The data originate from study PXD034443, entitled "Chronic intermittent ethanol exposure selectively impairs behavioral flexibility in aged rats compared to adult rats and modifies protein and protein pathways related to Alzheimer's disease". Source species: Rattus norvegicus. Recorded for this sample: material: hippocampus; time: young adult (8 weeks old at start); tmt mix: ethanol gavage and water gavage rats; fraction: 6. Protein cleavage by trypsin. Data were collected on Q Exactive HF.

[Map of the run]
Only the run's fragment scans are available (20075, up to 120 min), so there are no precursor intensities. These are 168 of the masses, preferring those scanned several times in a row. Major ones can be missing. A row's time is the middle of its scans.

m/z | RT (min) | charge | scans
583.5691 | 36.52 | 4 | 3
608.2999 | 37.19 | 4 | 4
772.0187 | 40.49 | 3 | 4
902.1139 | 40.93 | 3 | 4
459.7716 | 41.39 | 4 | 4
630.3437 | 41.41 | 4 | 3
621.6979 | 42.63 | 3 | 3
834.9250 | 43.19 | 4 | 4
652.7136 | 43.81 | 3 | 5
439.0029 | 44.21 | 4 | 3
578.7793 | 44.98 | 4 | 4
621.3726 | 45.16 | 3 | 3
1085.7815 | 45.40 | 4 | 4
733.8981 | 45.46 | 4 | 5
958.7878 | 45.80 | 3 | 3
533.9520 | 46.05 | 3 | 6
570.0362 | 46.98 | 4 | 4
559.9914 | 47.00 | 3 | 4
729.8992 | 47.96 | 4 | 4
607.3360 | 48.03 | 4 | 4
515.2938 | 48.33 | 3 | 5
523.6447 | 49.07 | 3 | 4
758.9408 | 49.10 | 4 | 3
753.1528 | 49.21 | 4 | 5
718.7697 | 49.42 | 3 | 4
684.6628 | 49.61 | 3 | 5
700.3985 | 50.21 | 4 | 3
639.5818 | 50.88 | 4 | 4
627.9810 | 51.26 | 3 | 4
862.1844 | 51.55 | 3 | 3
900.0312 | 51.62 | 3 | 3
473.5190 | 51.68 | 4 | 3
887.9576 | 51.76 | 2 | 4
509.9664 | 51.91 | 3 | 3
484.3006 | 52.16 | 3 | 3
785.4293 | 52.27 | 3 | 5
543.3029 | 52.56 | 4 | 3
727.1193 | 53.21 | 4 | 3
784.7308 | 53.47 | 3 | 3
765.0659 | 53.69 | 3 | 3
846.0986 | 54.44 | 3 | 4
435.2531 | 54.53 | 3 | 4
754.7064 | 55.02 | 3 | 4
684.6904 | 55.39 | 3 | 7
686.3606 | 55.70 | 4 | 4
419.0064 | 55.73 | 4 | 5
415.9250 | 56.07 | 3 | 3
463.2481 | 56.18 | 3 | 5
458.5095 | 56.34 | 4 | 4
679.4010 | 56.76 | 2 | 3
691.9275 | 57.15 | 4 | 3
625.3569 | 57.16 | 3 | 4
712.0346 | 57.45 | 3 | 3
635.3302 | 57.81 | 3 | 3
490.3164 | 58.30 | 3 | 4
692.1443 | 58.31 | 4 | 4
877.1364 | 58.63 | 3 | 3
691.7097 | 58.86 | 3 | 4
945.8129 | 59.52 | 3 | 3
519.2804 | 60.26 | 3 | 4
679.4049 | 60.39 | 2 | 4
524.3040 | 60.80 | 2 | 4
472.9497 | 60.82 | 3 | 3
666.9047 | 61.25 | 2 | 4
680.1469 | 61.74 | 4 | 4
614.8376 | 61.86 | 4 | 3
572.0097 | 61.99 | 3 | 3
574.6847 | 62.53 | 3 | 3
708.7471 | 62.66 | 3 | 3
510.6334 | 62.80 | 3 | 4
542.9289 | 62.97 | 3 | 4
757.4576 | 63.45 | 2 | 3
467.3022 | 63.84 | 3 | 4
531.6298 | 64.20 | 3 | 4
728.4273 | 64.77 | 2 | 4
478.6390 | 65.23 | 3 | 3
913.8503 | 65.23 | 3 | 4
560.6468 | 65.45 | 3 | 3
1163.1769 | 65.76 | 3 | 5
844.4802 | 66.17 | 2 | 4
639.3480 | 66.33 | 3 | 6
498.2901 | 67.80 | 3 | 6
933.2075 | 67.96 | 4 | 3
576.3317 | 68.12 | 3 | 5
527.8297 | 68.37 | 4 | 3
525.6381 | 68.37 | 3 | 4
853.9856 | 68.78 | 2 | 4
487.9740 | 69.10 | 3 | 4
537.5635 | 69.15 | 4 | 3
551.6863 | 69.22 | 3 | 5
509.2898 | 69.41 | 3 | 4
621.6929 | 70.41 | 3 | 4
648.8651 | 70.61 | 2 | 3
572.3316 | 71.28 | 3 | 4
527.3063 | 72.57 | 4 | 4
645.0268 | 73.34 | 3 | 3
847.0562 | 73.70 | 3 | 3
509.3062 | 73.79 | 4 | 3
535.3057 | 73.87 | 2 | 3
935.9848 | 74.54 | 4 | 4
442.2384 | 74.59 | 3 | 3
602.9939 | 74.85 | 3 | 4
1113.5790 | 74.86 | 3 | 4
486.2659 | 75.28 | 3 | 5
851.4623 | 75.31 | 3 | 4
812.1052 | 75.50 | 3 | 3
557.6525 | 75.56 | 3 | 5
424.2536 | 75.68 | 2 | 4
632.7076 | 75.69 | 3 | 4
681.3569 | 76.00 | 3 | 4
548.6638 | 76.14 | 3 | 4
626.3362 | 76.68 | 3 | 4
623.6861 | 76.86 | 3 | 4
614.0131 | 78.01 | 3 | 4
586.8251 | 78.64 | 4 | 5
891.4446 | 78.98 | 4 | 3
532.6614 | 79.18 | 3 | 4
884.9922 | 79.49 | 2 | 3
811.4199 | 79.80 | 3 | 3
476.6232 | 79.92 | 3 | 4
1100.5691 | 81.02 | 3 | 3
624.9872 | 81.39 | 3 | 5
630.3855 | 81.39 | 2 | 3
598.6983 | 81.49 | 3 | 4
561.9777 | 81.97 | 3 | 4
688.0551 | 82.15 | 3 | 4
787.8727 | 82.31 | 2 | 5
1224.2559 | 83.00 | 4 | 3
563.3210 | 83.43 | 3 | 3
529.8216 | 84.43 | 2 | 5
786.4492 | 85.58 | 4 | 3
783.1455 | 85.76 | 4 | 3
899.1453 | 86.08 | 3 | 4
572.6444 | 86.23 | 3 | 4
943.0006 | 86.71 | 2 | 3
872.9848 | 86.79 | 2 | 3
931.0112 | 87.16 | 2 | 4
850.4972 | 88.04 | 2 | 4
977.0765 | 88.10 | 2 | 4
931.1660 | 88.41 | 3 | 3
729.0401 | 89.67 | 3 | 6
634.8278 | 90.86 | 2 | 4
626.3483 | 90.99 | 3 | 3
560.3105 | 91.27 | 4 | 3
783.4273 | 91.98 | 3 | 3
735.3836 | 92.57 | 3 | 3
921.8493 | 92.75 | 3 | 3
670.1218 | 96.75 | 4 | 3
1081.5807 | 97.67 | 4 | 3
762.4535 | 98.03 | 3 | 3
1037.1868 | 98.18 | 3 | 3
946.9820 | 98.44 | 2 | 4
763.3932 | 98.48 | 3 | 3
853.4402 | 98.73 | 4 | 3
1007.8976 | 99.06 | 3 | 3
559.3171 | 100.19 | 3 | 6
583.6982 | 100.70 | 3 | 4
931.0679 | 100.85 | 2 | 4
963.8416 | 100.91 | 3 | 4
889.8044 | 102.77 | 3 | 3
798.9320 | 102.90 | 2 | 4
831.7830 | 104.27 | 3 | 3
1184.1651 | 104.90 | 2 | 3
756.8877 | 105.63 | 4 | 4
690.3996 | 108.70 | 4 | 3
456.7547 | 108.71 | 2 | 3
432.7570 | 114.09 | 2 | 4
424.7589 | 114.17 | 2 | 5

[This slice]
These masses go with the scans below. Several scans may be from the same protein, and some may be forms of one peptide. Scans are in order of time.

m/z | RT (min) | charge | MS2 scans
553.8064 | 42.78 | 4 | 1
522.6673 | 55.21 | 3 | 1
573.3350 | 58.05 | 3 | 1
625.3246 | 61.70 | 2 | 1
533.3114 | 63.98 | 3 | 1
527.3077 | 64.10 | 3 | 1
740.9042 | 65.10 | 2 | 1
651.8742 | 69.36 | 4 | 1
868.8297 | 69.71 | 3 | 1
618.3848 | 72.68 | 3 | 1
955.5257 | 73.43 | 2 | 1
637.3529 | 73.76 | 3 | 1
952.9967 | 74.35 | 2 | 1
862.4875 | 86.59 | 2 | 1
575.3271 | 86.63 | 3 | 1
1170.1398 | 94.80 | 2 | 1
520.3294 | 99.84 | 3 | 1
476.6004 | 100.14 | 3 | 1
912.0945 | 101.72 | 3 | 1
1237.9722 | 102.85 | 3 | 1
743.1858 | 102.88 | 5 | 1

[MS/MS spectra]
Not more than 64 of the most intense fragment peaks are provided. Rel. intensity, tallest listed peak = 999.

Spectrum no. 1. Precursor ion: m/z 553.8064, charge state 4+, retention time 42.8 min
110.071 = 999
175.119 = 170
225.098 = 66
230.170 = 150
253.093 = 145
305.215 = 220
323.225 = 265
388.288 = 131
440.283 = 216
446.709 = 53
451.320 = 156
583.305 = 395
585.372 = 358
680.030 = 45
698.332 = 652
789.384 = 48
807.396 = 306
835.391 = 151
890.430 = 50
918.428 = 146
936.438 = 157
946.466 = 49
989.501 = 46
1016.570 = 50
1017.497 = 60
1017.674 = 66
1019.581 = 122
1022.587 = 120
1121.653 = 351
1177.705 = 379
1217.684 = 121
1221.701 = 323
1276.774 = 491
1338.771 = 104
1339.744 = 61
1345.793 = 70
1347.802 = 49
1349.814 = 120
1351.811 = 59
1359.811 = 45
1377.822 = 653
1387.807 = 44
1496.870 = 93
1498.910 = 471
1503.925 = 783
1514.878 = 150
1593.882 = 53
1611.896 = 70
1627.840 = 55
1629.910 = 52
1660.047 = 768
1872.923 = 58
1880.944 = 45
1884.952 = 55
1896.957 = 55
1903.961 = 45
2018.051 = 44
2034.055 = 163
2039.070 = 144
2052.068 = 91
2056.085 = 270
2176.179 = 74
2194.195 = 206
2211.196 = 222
Interpretation: [TMTpro]-YDDHTVC[Carbamidomethyl]K[TMTpro]PLISR (near certain)
From: Inositol hexakisphosphate kinase 1 (Ip6k1, Q9ESM0)
Annotation: 110.071 (H immonium); 175.119 (y1); 225.098 (int. DH-CO); 253.093 (int. DH); 305.215 (whole tag); 440.283 (a1); 583.305 (b2); 585.372 (y5); 680.030 (b12³⁺); 698.332 (b3); 807.396 (a4); 835.391 (b4); 918.428 (b5-H2O); 936.438 (b5); 1017.497 (b6-H2O); 1017.674 (y6); 1177.705 (y7); 1276.774 (y8); 1359.811 (y9-H2O); 1377.822 (y9); 1496.870 (y10-H2O); 1514.878 (y10); 1611.896 (y11-H2O); 1627.840 (b8); 1629.910 (y11)

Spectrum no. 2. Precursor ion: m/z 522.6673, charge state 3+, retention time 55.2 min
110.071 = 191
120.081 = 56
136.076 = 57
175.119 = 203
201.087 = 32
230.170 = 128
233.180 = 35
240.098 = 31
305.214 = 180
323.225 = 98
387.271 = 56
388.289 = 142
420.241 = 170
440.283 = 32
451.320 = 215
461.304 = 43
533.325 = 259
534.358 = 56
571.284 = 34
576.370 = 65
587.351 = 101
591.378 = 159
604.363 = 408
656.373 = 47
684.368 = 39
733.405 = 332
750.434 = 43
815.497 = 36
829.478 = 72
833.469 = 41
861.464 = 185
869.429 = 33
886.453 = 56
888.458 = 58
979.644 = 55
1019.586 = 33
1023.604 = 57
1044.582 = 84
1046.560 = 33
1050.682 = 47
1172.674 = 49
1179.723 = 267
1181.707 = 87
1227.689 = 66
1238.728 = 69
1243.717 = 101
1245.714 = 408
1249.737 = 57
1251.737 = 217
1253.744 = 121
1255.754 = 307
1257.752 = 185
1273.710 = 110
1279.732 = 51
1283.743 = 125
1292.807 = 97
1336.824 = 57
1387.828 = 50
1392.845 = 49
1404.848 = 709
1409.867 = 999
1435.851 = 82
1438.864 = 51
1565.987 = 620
Interpretation: [TMTpro]-K[TMTpro]LEAEIVR (very likely)
From: Sphingosine-1-phosphate lyase 1 (Sgpl1, Q8CHN6)
Annotation: 175.119 (y1); 305.214 (whole tag); 387.271 (y3); 587.351 (y5); 829.478 (y7); 979.644 (b3); 1050.682 (b4); 1179.723 (b5); 1292.807 (b6); 1565.987 (prec)

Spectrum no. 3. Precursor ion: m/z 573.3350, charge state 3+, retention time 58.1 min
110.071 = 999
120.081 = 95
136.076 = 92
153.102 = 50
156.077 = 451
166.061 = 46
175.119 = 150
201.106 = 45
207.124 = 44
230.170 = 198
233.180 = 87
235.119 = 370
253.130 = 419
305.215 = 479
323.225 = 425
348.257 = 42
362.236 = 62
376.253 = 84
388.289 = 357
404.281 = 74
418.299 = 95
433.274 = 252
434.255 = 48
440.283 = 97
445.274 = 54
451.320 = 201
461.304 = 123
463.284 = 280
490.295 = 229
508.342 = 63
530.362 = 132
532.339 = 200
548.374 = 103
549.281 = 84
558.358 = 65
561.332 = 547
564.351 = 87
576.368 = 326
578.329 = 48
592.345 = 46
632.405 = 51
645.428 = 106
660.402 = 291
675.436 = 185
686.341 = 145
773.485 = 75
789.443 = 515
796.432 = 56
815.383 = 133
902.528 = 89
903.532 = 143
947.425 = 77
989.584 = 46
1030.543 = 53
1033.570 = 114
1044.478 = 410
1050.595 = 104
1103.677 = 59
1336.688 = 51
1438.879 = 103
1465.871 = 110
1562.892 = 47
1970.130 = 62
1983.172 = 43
Interpretation: [TMTpro]-GQAVELMK[TMTpro]PH (near certain)
From: Protein phosphatase 1E (Ppm1e, Q80Z30)
Annotation: 110.071 (H immonium); 156.077 (y1); 235.119 (y2-H2O); 253.130 (y2); 305.215 (whole tag); 362.236 (b1); 490.295 (b2); 561.332 (b3); 632.405 (a4); 660.402 (b4); 789.443 (b5); 902.528 (b6); 1033.570 (b7); 1465.871 (b8)

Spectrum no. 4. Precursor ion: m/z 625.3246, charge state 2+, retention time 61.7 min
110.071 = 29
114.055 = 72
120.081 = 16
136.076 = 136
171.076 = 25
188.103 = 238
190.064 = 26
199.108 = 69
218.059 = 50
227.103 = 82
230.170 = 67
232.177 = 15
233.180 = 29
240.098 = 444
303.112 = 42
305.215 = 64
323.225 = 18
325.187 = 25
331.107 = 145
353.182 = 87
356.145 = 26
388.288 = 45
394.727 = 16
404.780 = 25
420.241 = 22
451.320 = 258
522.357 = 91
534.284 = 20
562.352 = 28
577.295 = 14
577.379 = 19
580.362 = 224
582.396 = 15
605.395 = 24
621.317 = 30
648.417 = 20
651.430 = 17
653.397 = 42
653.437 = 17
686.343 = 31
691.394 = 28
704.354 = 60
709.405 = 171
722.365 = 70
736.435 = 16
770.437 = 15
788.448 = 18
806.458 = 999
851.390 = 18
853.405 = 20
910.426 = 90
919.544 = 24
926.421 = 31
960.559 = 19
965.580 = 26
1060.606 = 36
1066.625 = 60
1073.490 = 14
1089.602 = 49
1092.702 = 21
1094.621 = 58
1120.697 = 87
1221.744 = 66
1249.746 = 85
Interpretation: [Acetyl]-AGC[Carbamidomethyl]IPEEK[TMTpro] (near certain)
From: Protein phosphatase 1E (Ppm1e, Q80Z30)
Annotation: 114.055 (b1); 171.076 (b2); 190.064 (int. GC[Carbamidomethyl]-CO); 199.108 (int. PE-CO); 218.059 (int. GC[Carbamidomethyl]); 227.103 (int. PE); 303.112 (a3); 305.215 (whole tag); 331.107 (b3); 356.145 (int. PEE); 394.727 (y4-H2O²⁺); 451.320 (y1); 562.352 (y2-H2O); 580.362 (y2); 691.394 (y3-H2O); 709.405 (y3); 788.448 (y4-H2O); 806.458 (y4); 919.544 (y5)
Apparently also in the isolation window: [TMTpro]-DNSTM[Oxidation]GYMMAK[TMTpro]/3 at m/z 624.98, with 522.357 (y2); 534.284 (b2); 621.317 (b3); 653.397 (y3); 722.365 (b4); 926.421 (b6)

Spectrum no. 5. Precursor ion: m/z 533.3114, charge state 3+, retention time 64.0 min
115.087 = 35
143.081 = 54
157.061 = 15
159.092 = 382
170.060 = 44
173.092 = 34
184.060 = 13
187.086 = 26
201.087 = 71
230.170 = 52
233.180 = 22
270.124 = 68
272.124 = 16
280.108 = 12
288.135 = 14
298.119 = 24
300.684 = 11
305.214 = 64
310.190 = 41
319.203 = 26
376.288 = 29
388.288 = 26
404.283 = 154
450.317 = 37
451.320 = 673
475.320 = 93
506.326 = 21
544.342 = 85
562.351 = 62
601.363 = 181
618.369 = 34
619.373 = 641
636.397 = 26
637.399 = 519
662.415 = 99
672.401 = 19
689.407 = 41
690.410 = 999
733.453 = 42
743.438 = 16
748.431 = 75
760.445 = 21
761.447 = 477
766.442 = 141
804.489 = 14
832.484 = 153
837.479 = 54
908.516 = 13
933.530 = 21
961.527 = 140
Interpretation: [TMTpro]-VASGAAAEWK[TMTpro] (near certain)
From: NADH-ubiquinone oxidoreductase 75 kDa subunit, mitochondrial (Ndufs1, Q66HF1)
Annotation: 115.087 (int. AA-CO); 143.081 (int. AA); 159.092 (W immonium); 173.092 (int. AE-CO); 201.087 (int. AE); 272.124 (int. AAE); 305.214 (whole tag); 319.203 (y2²⁺); 376.288 (a1); 404.283 (b1); 451.320 (y1); 475.320 (b2); 544.342 (b3-H2O); 562.351 (b3); 601.363 (b4-H2O); 619.373 (b4); 637.399 (y2); 662.415 (a5); 672.401 (b5-H2O); 690.410 (b5); 733.453 (a6); 743.438 (b6-H2O); 748.431 (y3-H2O); 761.447 (b6); 766.442 (y3); 804.489 (a7); 832.484 (b7); 837.479 (y4); 908.516 (y5); 933.530 (a8); 961.527 (b8)

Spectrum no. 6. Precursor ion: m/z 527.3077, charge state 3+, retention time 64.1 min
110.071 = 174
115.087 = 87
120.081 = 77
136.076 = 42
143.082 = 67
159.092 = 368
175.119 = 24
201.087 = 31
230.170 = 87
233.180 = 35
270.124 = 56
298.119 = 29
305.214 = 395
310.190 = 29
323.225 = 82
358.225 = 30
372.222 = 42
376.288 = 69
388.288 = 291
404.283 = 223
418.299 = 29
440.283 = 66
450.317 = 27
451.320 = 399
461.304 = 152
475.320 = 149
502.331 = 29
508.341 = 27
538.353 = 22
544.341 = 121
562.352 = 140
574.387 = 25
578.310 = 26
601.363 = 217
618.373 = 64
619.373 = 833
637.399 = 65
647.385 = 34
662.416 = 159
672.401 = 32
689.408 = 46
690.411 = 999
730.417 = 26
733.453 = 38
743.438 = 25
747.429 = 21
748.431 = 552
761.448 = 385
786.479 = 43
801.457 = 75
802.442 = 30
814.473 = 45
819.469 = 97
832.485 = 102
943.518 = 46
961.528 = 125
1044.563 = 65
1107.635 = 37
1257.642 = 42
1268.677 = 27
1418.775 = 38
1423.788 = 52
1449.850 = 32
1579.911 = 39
Against scan 5, this peptide measures about 18.01 Da lighter. Shared peaks include scan 5's b2, b3, b4, b5, b6, b7, y1 and y2. Shifted by that mass: that scan's b8 to 943.518, y3 to 748.431, y4 to 819.469.
Interpretation: [TMTpro]-VASGAAAE[Dehydrated]WK[TMTpro] (very likely)
From: NADH-ubiquinone oxidoreductase 75 kDa subunit, mitochondrial (Ndufs1, Q66HF1)
Annotation: 115.087 (int. AA-CO); 143.082 (int. AA); 159.092 (W immonium); 270.124 (int. E[Dehydrated]W-CO); 298.119 (int. E[Dehydrated]W); 305.214 (whole tag); 376.288 (a1); 404.283 (b1); 451.320 (y1); 475.320 (b2); 544.341 (b3-H2O); 562.352 (b3); 601.363 (b4-H2O); 619.373 (b4); 637.399 (y2); 662.416 (a5); 672.401 (b5-H2O); 690.411 (b5); 730.417 (y3-H2O); 733.453 (a6); 743.438 (b6-H2O); 748.431 (y3); 761.448 (b6); 801.457 (y4-H2O); 802.442 (y4-NH3); 814.473 (b7-H2O); 819.469 (y4); 832.485 (b7); 943.518 (b8); 1579.911 (prec)

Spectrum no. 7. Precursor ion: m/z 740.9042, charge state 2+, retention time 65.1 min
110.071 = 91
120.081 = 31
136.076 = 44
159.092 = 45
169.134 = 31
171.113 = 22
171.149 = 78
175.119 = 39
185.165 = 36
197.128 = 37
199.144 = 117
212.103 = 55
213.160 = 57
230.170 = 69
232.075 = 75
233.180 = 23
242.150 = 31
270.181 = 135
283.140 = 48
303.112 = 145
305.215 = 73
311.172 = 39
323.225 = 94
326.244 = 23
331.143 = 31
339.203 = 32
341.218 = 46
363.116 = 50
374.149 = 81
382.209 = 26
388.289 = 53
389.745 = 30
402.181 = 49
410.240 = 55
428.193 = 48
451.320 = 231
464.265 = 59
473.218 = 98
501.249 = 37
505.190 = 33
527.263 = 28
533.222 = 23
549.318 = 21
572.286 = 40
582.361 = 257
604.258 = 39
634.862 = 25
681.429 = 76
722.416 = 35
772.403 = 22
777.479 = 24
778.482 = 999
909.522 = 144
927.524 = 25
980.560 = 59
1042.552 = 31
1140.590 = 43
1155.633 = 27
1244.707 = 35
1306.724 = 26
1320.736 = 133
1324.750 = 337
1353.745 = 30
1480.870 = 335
Interpretation: VVAAC[Carbamidomethyl]AMPVMK[TMTpro] (near certain)
From: NADH-ubiquinone oxidoreductase 75 kDa subunit, mitochondrial (Ndufs1, Q66HF1)
Annotation: 169.134 (int. PV-CO); 171.113 (int. VA); 171.149 (a2); 197.128 (int. PV); 199.144 (b2); 232.075 (int. AC[Carbamidomethyl]); 242.150 (int. VAA); 270.181 (b3); 303.112 (int. AAC[Carbamidomethyl]); 305.215 (whole tag); 341.218 (b4); 363.116 (int. C[Carbamidomethyl]AM); 374.149 (int. AAC[Carbamidomethyl]A); 402.181 (int. VAAC[Carbamidomethyl]); 451.320 (y1); 501.249 (b5); 572.286 (b6); 582.361 (y2); 681.429 (y3); 778.482 (y4); 909.522 (y5); 980.560 (y6); 1140.590 (y7)

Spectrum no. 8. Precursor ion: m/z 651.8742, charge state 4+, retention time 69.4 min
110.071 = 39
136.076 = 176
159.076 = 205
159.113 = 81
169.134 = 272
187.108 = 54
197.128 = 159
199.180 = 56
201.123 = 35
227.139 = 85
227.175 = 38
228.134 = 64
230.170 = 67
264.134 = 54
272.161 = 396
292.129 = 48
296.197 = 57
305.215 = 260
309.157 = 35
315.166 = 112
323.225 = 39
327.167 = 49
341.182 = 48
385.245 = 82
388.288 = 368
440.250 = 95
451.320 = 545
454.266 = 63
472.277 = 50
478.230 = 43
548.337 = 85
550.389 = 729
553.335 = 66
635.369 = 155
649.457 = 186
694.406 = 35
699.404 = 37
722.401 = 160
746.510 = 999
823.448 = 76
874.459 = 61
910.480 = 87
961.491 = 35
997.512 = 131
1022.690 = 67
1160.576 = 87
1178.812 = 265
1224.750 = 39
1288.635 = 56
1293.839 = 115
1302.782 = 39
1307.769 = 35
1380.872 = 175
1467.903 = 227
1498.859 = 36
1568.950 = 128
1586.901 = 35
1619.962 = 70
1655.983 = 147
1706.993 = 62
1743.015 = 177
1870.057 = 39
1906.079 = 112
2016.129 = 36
Interpretation: SALLSVQYSSTSSDK[TMTpro]PVVK[TMTpro] (near certain)
From: Hepatic and glial cell adhesion molecule (Hepacam, A0A8I6B3X3)
Annotation: 136.076 (Y immonium); 159.076 (b2); 159.113 (int. SV-CO); 169.134 (int. PV-CO); 187.108 (int. SV); 197.128 (int. PV); 199.180 (int. LL-CO); 201.123 (int. LS); 227.175 (int. LL); 228.134 (int. VQ); 264.134 (int. QY-CO); 272.161 (b3); 292.129 (int. QY); 296.197 (int. PVV); 305.215 (whole tag); 315.166 (int. SVQ); 385.245 (b4); 451.320 (y1); 454.266 (b5-H2O); 472.277 (b5); 478.230 (int. SVQY); 548.337 (int. DK[TMTpro]); 550.389 (y2); 553.335 (b6-H2O); 635.369 (int. SDK[TMTpro]); 649.457 (y3); 699.404 (b7); 722.401 (int. SSDK[TMTpro]); 746.510 (y4); 1178.812 (y5); 1293.839 (y6); 1380.872 (y7); 1467.903 (y8); 1568.950 (y9); 1655.983 (y10); 1743.015 (y11); 1906.079 (y12); 2016.129 (y13-H2O)

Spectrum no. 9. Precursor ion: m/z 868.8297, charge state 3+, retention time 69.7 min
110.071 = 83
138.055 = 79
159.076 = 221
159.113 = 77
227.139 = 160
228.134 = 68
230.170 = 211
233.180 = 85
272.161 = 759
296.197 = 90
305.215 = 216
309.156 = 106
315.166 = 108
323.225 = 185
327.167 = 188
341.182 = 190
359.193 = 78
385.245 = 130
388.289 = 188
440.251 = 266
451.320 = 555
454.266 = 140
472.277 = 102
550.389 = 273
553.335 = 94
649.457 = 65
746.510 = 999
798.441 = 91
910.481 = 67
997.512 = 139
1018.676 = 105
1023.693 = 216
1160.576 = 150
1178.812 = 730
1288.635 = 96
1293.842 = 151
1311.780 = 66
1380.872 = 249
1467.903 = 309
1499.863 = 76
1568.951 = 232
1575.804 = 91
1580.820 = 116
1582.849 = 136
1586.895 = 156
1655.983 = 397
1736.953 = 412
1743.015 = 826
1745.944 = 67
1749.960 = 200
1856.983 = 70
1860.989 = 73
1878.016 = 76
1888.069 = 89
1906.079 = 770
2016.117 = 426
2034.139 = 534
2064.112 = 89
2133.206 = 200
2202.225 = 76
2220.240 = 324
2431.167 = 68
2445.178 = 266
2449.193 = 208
The same neutral mass as scan 8, at another charge and at about the same time. Shared peaks include that scan's y5, y6, y7, y8, y9, y10, y11 and y12.
Interpretation: SALLSVQYSSTSSDK[TMTpro]PVVK[TMTpro] (near certain)
From: Hepatic and glial cell adhesion molecule (Hepacam, A0A8I6B3X3)
Annotation: 159.076 (b2); 228.134 (int. VQ); 272.161 (b3); 296.197 (int. PVV); 305.215 (whole tag); 315.166 (int. SVQ); 385.245 (b4); 451.320 (y1); 454.266 (b5-H2O); 472.277 (b5); 550.389 (y2); 553.335 (b6-H2O); 649.457 (y3); 746.510 (y4); 1178.812 (y5); 1293.842 (y6); 1380.872 (y7); 1467.903 (y8); 1568.951 (y9); 1655.983 (y10); 1743.015 (y11); 1888.069 (y12-H2O); 1906.079 (y12); 2016.117 (y13-H2O); 2034.139 (y13); 2133.206 (y14); 2202.225 (y15-H2O); 2220.240 (y15)

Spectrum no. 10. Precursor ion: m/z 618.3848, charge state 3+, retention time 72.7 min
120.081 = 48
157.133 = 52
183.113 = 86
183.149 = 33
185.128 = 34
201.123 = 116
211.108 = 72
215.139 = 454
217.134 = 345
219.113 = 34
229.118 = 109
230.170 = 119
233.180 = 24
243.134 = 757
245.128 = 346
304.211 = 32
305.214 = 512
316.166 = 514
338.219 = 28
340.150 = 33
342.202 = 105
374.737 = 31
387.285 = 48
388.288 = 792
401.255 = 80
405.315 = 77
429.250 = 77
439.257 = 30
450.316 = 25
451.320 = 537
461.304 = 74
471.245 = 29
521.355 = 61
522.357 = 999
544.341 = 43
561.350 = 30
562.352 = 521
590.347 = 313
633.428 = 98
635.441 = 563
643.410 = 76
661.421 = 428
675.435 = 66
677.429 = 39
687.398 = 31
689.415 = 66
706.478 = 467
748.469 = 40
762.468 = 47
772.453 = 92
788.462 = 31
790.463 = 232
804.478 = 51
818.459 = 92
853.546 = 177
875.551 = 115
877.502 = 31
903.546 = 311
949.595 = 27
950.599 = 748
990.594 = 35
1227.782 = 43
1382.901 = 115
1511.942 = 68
Interpretation: IEVEK[TMTpro]PFAIAK[TMTpro] (near certain)
From: Peptidyl-prolyl cis-trans isomerase B (Ppib, P24368)
Annotation: 120.081 (F immonium); 157.133 (int. AI-CO); 185.128 (int. AI); 201.123 (int. EV-CO); 211.108 (int. EV-H2O); 215.139 (a2); 217.134 (int. PF-CO); 219.113 (int. FA); 229.118 (int. EV); 243.134 (b2); 245.128 (int. PF); 305.214 (whole tag); 316.166 (int. PFA); 342.202 (b3); 429.250 (int. PFAI); 451.320 (y1); 471.245 (b4); 522.357 (y2); 544.341 (int. EK[TMTpro]-H2O); 562.352 (int. EK[TMTpro]); 635.441 (y3); 643.410 (int. VEK[TMTpro]-H2O); 661.421 (int. VEK[TMTpro]); 677.429 (int. K[TMTpro]PF); 706.478 (y4); 748.469 (int. K[TMTpro]PFA); 790.463 (int. EVEK[TMTpro]); 853.546 (y5); 875.551 (a5); 903.546 (b5); 950.599 (y6); 1382.901 (y7); 1511.942 (y8)

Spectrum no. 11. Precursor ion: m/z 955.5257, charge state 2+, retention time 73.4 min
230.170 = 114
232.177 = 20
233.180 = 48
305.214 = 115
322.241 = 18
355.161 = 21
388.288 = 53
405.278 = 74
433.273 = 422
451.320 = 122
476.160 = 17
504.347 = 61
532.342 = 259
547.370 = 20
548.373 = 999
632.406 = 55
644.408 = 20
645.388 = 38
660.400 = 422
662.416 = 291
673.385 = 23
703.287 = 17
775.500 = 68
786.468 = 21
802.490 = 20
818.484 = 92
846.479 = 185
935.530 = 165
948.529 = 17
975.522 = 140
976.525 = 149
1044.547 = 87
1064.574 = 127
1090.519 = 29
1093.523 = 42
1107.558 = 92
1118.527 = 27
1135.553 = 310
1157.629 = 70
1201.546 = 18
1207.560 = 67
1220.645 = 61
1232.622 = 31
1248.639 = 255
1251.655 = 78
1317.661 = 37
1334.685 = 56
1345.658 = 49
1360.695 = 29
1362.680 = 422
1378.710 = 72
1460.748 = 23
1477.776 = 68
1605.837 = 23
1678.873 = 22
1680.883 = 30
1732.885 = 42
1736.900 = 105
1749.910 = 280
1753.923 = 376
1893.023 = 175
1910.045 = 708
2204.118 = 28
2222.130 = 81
Interpretation: [TMTpro]-QVQWEC[Carbamidomethyl]INPK[TMTpro] (near certain)
From: Copine 4 (Cpne4, A0ABK0LVU1)
Annotation: 305.214 (whole tag); 405.278 (a1); 433.273 (b1); 451.320 (y1); 476.160 (int. WEC[Carbamidomethyl]); 504.347 (a2); 532.342 (b2); 548.373 (y2); 632.406 (a3); 644.408 (y3-H2O); 645.388 (y3-NH3); 660.400 (b3); 662.416 (y3); 775.500 (y4); 818.484 (a4); 846.479 (b4); 935.530 (y5); 975.522 (b5); 976.525 (b5 M+1); 1064.574 (y6); 1107.558 (a6); 1118.527 (b6-NH3); 1135.553 (b6); 1220.645 (a7); 1248.639 (b7); 1334.685 (a8); 1345.658 (b8-NH3); 1360.695 (y8-H2O); 1362.680 (b8); 1378.710 (y8); 1460.748 (y9-NH3); 1477.776 (y9); 1910.045 (prec)

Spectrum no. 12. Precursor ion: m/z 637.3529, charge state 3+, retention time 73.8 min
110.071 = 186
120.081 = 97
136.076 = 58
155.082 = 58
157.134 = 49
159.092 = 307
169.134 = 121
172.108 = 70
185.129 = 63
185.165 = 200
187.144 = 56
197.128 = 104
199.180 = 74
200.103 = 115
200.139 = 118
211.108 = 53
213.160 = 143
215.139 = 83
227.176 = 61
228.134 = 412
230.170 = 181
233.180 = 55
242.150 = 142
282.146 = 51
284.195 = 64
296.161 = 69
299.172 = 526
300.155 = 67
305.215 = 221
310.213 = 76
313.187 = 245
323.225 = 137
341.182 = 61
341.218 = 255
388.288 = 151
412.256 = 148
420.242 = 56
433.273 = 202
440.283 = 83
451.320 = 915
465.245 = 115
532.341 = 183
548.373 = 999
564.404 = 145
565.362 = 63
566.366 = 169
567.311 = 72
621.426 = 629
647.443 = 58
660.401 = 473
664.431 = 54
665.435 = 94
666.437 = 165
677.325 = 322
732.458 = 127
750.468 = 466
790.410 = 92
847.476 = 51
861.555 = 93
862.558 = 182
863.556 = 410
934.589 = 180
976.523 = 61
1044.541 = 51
Same neutral mass as scan 11, in a different charge state and at about the same time. Shared peaks include scan 11's b1, b2, b3, y1 and y2.
Interpretation: [TMTpro]-QVQWEC[Carbamidomethyl]INPK[TMTpro] (near certain)
From: Copine 4 (Cpne4, A0ABK0LVU1)
Annotation: 159.092 (W immonium); 305.215 (whole tag); 433.273 (b1); 451.320 (y1); 532.341 (b2); 548.373 (y2); 660.401 (b3)

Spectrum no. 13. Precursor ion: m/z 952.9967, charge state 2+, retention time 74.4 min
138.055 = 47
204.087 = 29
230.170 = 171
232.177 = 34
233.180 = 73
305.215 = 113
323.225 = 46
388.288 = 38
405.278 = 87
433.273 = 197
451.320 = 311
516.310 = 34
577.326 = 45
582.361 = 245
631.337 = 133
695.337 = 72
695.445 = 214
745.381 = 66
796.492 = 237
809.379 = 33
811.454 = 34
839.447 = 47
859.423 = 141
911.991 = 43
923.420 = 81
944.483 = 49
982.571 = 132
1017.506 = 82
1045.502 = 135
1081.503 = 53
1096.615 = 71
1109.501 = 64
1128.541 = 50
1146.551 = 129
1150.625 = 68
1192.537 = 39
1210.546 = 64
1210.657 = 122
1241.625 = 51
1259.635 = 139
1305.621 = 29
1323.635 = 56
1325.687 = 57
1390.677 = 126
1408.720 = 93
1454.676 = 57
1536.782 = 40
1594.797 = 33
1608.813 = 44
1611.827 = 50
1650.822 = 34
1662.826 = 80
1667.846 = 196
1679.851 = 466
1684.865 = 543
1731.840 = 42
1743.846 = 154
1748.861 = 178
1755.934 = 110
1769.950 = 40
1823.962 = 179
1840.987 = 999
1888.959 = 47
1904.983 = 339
Interpretation: [TMTpro]-QM[Oxidation]DNNWTLMK[TMTpro] (near certain)
From: Xaa-Pro aminopeptidase 1 (Xpnpep1, O54975)
Annotation: 305.215 (whole tag); 405.278 (a1); 433.273 (b1); 451.320 (y1); 516.310 (b2-CH4SO); 582.361 (y2); 631.337 (b3-CH4SO); 695.337 (b3); 695.445 (y3); 745.381 (b4-CH4SO); 796.492 (y4); 809.379 (b4); 859.423 (b5-CH4SO); 923.420 (b5); 944.483 (prec-NH3²⁺); 982.571 (y5); 1045.502 (b6-CH4SO); 1081.503 (a6); 1096.615 (y6); 1109.501 (b6); 1146.551 (b7-CH4SO); 1192.537 (b7-H2O); 1210.546 (b7); 1210.657 (y7); 1259.635 (b8-CH4SO); 1305.621 (b8-H2O); 1323.635 (b8); 1325.687 (y8); 1390.677 (b9-CH4SO); 1408.720 (y9-CH4SO); 1454.676 (b9); 1904.983 (prec)

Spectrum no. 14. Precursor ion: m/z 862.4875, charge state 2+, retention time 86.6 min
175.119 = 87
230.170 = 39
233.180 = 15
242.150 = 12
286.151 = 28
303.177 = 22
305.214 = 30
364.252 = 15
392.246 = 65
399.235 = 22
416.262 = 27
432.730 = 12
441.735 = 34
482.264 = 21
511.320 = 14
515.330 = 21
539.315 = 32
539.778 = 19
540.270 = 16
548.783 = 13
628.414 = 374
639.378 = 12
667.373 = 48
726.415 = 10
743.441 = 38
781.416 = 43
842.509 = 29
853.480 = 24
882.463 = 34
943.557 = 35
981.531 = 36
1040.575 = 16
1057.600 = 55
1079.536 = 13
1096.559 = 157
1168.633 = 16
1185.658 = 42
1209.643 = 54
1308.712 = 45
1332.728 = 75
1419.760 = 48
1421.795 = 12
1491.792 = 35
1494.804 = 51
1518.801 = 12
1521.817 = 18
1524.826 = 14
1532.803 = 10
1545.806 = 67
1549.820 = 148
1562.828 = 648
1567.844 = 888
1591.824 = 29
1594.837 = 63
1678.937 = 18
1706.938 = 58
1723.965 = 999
Interpretation: [TMTpro]-SFQNTVDLVIQR (near certain)
From: Leucine-rich repeat-containing protein 7 (Lrrc7, P70587)
Annotation: 175.119 (y1); 286.151 (y2-NH3); 303.177 (y2); 305.214 (whole tag); 364.252 (a1); 392.246 (b1); 399.235 (y3-NH3); 416.262 (y3); 511.320 (a2); 515.330 (y4); 539.315 (b2); 628.414 (y5); 639.378 (a3); 667.373 (b3); 726.415 (y6-NH3); 743.441 (y6); 781.416 (b4); 842.509 (y7); 853.480 (prec-H2O²⁺); 882.463 (b5); 943.557 (y8); 981.531 (b6); 1040.575 (y9-NH3); 1057.600 (y9); 1079.536 (b7-NH3); 1096.559 (b7); 1168.633 (y10-NH3); 1185.658 (y10); 1209.643 (b8); 1308.712 (b9); 1332.728 (y11); 1421.795 (b10); 1723.965 (prec)

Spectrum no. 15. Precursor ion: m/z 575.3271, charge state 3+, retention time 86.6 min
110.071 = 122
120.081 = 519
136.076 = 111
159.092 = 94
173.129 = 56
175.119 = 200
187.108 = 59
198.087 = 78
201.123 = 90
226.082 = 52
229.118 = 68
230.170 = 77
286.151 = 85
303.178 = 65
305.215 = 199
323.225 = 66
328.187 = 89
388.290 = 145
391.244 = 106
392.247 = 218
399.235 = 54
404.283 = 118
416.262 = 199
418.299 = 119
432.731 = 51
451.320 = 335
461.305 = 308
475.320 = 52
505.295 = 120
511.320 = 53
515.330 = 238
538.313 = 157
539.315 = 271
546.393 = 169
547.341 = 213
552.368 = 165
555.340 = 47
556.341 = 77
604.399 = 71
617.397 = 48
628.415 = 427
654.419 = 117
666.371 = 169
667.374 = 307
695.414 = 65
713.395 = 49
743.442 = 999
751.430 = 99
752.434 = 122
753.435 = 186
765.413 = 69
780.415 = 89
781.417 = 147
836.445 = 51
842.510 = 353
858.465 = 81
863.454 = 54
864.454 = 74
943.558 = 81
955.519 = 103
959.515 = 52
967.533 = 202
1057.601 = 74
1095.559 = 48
Same neutral mass as scan 14, in a different charge state and at about the same time. Recurring here: that scan's y2, y3, y4, y5, y6, y7, y8 and y9.
Interpretation: [TMTpro]-SFQNTVDLVIQR (near certain)
From: Leucine-rich repeat-containing protein 7 (Lrrc7, P70587)
Annotation: 120.081 (F immonium); 173.129 (int. TV-CO); 175.119 (y1); 201.123 (int. TV); 229.118 (int. DL); 286.151 (y2-NH3); 303.178 (y2); 305.215 (whole tag); 328.187 (int. VDL); 392.247 (b1); 399.235 (y3-NH3); 416.262 (y3); 511.320 (a2); 515.330 (y4); 539.315 (b2); 628.415 (y5); 667.374 (b3); 743.442 (y6); 781.417 (b4); 842.510 (y7); 864.454 (b5-H2O); 943.558 (y8); 1057.601 (y9)

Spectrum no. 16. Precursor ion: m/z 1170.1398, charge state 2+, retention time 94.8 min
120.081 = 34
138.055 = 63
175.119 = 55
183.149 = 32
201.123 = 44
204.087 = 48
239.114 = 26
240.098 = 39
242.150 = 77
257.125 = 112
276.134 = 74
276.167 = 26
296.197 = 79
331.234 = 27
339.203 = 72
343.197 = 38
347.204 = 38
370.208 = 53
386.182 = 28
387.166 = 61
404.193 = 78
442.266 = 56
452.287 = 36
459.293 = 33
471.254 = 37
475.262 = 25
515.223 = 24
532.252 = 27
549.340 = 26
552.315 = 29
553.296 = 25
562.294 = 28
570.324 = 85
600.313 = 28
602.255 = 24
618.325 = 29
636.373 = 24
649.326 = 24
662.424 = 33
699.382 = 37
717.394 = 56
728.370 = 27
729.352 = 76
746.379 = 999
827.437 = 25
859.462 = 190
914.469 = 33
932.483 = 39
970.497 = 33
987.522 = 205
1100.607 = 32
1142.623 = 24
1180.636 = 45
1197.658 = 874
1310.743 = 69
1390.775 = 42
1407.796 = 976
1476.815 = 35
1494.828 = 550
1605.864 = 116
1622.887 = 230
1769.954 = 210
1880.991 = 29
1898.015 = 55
Interpretation: VTIQQFQSPLPIQIPSSQATR (near certain)
From: Leucine-rich repeat-containing protein 7 (Lrrc7, P70587)
Annotation: 120.081 (F immonium); 175.119 (y1); 201.123 (b2); 242.150 (int. IQ); 257.125 (int. QQ); 276.134 (int. QF); 276.167 (y2); 296.197 (b3-H2O); 339.203 (int. PIQ); 343.197 (int. TIQ); 347.204 (y3); 370.208 (int. IQQ); 404.193 (int. QQF); 442.266 (b4); 452.287 (int. LPIQ); 471.254 (int. TIQQ); 475.262 (y4); 532.252 (int. QQFQ); 549.340 (int. PLPIQ); 552.315 (b5-H2O); 553.296 (b5-NH3); 562.294 (y5); 570.324 (b5); 636.373 (int. PIQIPS); 649.326 (y6); 662.424 (int. PLPIQI); 699.382 (b6-H2O); 717.394 (b6); 728.370 (y7-H2O); 729.352 (y7-NH3); 746.379 (y7); 827.437 (b7-H2O); 859.462 (y8); 914.469 (b8-H2O); 932.483 (b8); 970.497 (y9-NH3); 987.522 (y9); 1100.607 (y10); 1142.623 (b10); 1180.636 (y11-NH3); 1197.658 (y11); 1310.743 (y12); 1390.775 (y13-NH3); 1407.796 (y13); 1476.815 (y14-H2O); 1494.828 (y14); 1605.864 (y15-NH3); 1622.887 (y15); 1769.954 (y16); 1880.991 (y17-NH3); 1898.015 (y17)

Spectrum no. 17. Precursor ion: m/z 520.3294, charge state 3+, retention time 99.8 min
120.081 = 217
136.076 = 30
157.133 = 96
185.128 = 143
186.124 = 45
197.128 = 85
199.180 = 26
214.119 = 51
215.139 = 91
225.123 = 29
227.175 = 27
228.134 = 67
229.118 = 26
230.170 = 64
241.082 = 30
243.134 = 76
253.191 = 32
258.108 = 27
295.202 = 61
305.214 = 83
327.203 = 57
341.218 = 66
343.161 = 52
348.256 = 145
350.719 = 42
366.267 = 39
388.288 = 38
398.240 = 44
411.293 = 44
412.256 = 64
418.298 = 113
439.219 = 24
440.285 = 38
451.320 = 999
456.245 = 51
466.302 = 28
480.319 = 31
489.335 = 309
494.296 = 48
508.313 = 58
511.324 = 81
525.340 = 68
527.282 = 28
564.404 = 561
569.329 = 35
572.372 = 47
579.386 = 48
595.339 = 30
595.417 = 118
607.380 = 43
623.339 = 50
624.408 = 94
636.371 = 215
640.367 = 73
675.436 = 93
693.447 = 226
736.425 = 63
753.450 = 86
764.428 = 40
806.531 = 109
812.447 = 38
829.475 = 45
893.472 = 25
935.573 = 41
Interpretation: IALLNVELELK[TMTpro] (near certain)
From: T-complex protein 1 subunit eta (Cct7, A0A8I6AR12)
Annotation: 157.133 (a2); 185.128 (b2); 186.124 (int. NV-CO); 199.180 (int. LL-CO); 214.119 (int. NV); 215.139 (int. EL-CO); 225.123 (int. EL-H2O); 227.175 (int. LL); 228.134 (int. LN); 229.118 (int. VE); 243.134 (int. EL); 305.214 (whole tag); 327.203 (int. LNV); 341.218 (int. LLN); 343.161 (int. NVE); 411.293 (b4); 412.256 (int. ALLN); 440.285 (int. LLNV); 451.320 (y1); 456.245 (int. LNVE); 508.313 (b5-NH3); 525.340 (b5); 564.404 (y2); 607.380 (b6-NH3); 624.408 (b6); 675.436 (y3-H2O); 693.447 (y3); 736.425 (b7-NH3); 753.450 (b7); 806.531 (y4); 935.573 (y5)

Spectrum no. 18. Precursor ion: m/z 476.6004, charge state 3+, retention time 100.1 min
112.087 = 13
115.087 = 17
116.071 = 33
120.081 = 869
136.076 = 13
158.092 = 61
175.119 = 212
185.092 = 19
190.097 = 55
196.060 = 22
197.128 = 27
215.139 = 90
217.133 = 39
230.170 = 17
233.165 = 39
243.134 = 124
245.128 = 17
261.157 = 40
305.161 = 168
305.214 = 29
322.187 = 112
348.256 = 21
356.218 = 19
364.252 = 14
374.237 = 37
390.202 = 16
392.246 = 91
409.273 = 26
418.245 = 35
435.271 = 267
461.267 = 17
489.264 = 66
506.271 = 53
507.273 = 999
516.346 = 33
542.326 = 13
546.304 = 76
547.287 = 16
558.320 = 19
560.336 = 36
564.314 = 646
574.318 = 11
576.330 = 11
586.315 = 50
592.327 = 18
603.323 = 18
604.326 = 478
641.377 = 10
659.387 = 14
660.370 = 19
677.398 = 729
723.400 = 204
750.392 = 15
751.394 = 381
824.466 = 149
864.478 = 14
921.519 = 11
Interpretation: [TMTpro]-SDPFLEIFR (near certain)
From: Copine 4 (Cpne4, A0ABK0LVU1)
Annotation: 112.087 (R-NH3 immonium); 120.081 (F immonium); 158.092 (y1-NH3); 175.119 (y1); 215.139 (int. LE-CO); 217.133 (int. PF-CO); 243.134 (int. LE); 245.128 (int. PF); 305.161 (y2-NH3); 305.214 (whole tag); 322.187 (y2); 356.218 (int. LEI); 364.252 (a1); 390.202 (int. FLE); 392.246 (b1); 418.245 (y3-NH3); 435.271 (y3); 461.267 (y7²⁺); 489.264 (b2-H2O); 507.273 (b2); 546.304 (y4-H2O); 547.287 (y4-NH3); 564.314 (y4); 576.330 (a3); 586.315 (b3-H2O); 604.326 (b3); 659.387 (y5-H2O); 660.370 (y5-NH3); 677.398 (y5); 723.400 (a4); 751.394 (b4); 824.466 (y6); 864.478 (b5); 921.519 (y7)

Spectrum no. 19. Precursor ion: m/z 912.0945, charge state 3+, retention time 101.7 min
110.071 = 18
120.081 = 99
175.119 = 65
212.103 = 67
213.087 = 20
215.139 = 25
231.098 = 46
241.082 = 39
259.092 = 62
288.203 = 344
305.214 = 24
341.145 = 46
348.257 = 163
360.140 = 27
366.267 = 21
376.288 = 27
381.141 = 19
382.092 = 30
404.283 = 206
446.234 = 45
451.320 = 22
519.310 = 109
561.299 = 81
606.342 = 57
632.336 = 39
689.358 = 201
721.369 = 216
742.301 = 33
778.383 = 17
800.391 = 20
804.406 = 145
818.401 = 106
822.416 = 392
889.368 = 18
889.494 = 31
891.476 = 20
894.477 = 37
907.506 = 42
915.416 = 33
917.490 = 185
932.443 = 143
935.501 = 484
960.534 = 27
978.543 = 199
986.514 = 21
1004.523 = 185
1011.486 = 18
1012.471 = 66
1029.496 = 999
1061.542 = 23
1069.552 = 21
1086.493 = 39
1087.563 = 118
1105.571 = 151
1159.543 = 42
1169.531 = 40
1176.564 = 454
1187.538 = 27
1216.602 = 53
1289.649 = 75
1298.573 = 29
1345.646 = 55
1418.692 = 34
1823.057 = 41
Interpretation: [TMTpro]-VDSDTLC[Trioxidation]TEEIFPNEGAGTDLR (very likely)
From: NADH-ubiquinone oxidoreductase 75 kDa subunit, mitochondrial (Ndufs1, Q66HF1)
Annotation: 120.081 (F immonium); 175.119 (y1); 212.103 (int. PN); 213.087 (int. TE-H2O); 215.139 (int. TL); 231.098 (int. TE); 241.082 (int. EE-H2O); 259.092 (int. EE); 288.203 (y2); 305.214 (whole tag); 341.145 (int. PNE); 360.140 (int. TEE); 376.288 (a1); 382.092 (int. C[Trioxidation]TE); 404.283 (b1); 519.310 (b2); 561.299 (y5); 606.342 (b3); 632.336 (y6); 689.358 (y7); 721.369 (b4); 800.391 (y8-H2O); 804.406 (b5-H2O); 818.401 (y8); 822.416 (b5); 907.506 (a6); 915.416 (y9-NH3); 917.490 (b6-H2O); 932.443 (y9); 935.501 (b6); 1011.486 (y10-H2O); 1012.471 (y10-NH3); 1029.496 (y10); 1086.493 (b7); 1159.543 (y11-NH3); 1169.531 (b8-H2O); 1176.564 (y11); 1187.538 (b8); 1289.649 (y12); 1298.573 (b9-H2O); 1418.692 (y13)

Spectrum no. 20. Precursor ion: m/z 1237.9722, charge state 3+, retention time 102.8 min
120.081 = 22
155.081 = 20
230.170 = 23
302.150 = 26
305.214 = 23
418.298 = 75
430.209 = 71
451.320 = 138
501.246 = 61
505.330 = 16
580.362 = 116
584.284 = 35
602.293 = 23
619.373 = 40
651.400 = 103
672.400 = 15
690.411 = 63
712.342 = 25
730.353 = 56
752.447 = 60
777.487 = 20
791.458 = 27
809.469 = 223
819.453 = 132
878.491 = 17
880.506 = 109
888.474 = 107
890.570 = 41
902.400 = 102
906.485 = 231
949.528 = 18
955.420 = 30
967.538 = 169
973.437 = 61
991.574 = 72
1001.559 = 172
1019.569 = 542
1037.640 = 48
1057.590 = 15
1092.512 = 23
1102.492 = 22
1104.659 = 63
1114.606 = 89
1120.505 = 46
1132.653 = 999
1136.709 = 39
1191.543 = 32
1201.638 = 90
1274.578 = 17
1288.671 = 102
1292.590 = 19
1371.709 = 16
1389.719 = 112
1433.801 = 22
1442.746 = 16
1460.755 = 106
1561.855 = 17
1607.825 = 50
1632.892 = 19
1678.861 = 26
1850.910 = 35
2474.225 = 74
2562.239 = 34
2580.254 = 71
Interpretation: [TMTpro]-LGGSAESLIPGFQATQGDAFATSSFSAGTAEK[TMTpro] (near certain)
From: AP2-associated protein kinase 1 (Aak1, P0C1X8)
Annotation: 120.081 (F immonium); 155.081 (int. PG); 302.150 (int. PGF); 305.214 (whole tag); 418.298 (b1); 430.209 (int. PGFQ); 451.320 (y1); 501.246 (int. PGFQA); 580.362 (y2); 602.293 (int. PGFQAT); 619.373 (b4); 651.400 (y3); 672.400 (b5-H2O); 690.411 (b5); 752.447 (y4); 791.458 (y5-H2O); 809.469 (y5); 819.453 (b6); 878.491 (a7); 880.506 (y6); 888.474 (b7-H2O); 906.485 (b7); 949.528 (y7-H2O); 967.538 (y7); 991.574 (a8); 1001.559 (b8-H2O); 1019.569 (b8); 1104.659 (a9); 1114.606 (y8); 1132.653 (b9); 1201.638 (y9); 1288.671 (y10); 1371.709 (y11-H2O); 1389.719 (y11); 1433.801 (b12); 1442.746 (y12-H2O); 1460.755 (y12); 1561.855 (b13); 1607.825 (y13); 1632.892 (b14); 1678.861 (y14); 1850.910 (y16); 2562.239 (y23-H2O); 2580.254 (y23)

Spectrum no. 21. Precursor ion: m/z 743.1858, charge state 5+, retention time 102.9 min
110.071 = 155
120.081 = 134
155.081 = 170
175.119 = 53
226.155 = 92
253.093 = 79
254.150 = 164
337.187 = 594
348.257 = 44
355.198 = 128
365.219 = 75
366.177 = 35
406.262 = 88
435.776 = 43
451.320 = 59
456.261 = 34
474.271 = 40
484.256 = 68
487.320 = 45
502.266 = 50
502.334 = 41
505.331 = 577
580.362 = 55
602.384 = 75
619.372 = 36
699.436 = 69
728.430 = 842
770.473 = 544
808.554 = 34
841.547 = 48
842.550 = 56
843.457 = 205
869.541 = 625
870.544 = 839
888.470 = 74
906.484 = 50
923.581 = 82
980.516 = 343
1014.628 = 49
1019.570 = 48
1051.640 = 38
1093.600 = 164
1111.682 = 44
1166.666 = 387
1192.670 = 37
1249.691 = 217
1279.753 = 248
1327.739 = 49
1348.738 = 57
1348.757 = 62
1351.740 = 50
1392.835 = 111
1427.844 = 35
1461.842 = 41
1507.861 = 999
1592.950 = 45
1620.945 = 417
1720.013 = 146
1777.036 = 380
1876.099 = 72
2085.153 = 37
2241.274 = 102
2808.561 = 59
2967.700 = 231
The same neutral mass as scan 20, at another charge and at about the same time. The peaks in common include that scan's b4, b7, b8, y1 and y2.
Interpretation: [TMTpro]-LGGSAESLIPGFQATQGDAFATSSFSAGTAEK[TMTpro] (toss-up)
From: AP2-associated protein kinase 1 (Aak1, P0C1X8), if the peptide is right
Annotation: 120.081 (F immonium); 451.320 (y1); 580.362 (y2); 619.372 (b4); 888.470 (b7-H2O); 906.484 (b7); 1019.570 (b8)

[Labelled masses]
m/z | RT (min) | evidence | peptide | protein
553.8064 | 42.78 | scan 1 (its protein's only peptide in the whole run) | [TMTpro]-YDDHTVC[Carbamidomethyl]K[TMTpro]PLISR | Ip6k1 (rests on one peptide)
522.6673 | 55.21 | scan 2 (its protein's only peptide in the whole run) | [TMTpro]-K[TMTpro]LEAEIVR | Sgpl1 (rests on one peptide)
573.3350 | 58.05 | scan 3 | [TMTpro]-GQAVELMK[TMTpro]PH | Ppm1e
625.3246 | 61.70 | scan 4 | [Acetyl]-AGC[Carbamidomethyl]IPEEK[TMTpro] | Ppm1e
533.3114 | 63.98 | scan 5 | [TMTpro]-VASGAAAEWK[TMTpro] | Ndufs1
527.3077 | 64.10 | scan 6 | [TMTpro]-VASGAAAE[Dehydrated]WK[TMTpro] | Ndufs1
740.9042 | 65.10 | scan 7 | VVAAC[Carbamidomethyl]AMPVMK[TMTpro] | Ndufs1
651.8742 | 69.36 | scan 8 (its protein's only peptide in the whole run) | SALLSVQYSSTSSDK[TMTpro]PVVK[TMTpro] | Hepacam (rests on one peptide)
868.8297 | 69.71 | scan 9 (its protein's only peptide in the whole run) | SALLSVQYSSTSSDK[TMTpro]PVVK[TMTpro] | Hepacam (rests on one peptide)
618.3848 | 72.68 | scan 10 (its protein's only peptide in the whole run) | IEVEK[TMTpro]PFAIAK[TMTpro] | Ppib (rests on one peptide)
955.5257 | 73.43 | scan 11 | [TMTpro]-QVQWEC[Carbamidomethyl]INPK[TMTpro] | Cpne4
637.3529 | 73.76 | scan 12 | [TMTpro]-QVQWEC[Carbamidomethyl]INPK[TMTpro] | Cpne4
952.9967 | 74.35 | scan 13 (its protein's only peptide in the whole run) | [TMTpro]-QM[Oxidation]DNNWTLMK[TMTpro] | Xpnpep1 (rests on one peptide)
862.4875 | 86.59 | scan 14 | [TMTpro]-SFQNTVDLVIQR | Lrrc7
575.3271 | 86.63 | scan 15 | [TMTpro]-SFQNTVDLVIQR | Lrrc7
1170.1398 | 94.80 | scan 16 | VTIQQFQSPLPIQIPSSQATR | Lrrc7
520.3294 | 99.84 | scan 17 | IALLNVELELK[TMTpro] | Cct7
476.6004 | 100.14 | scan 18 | [TMTpro]-SDPFLEIFR | Cpne4
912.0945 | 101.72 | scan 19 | [TMTpro]-VDSDTLC[Trioxidation]TEEIFPNEGAGTDLR | Ndufs1
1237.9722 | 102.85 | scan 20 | [TMTpro]-LGGSAESLIPGFQATQGDAFATSSFSAGTAEK[TMTpro] | Aak1
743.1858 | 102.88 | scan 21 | [TMTpro]-LGGSAESLIPGFQATQGDAFATSSFSAGTAEK[TMTpro] (uncertain) | Aak1, if the peptide is right

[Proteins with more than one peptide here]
- Scans 3 and 4: 2 peptides of Protein phosphatase 1E (Ppm1e, Q80Z30). These scans cover residues 2-9 and 355-364 of its 750 residues.
- Scans 5, 6, 7 and 19: 3 peptides of NADH-ubiquinone oxidoreductase 75 kDa subunit, mitochondrial (Ndufs1, Q66HF1). These scans cover residues 88-98, 361-382 and 502-511 of its 727 residues.
- Scans 11, 12 and 18: 2 peptides of Copine 4 (Cpne4, A0ABK0LVU1). These scans cover residues 193-201 and 278-287 of its 575 residues.
- Scans 14, 15 and 16: 2 peptides of Leucine-rich repeat-containing protein 7 (Lrrc7, P70587). These scans cover residues 1356-1376 and 1475-1486 of its 1490 residues.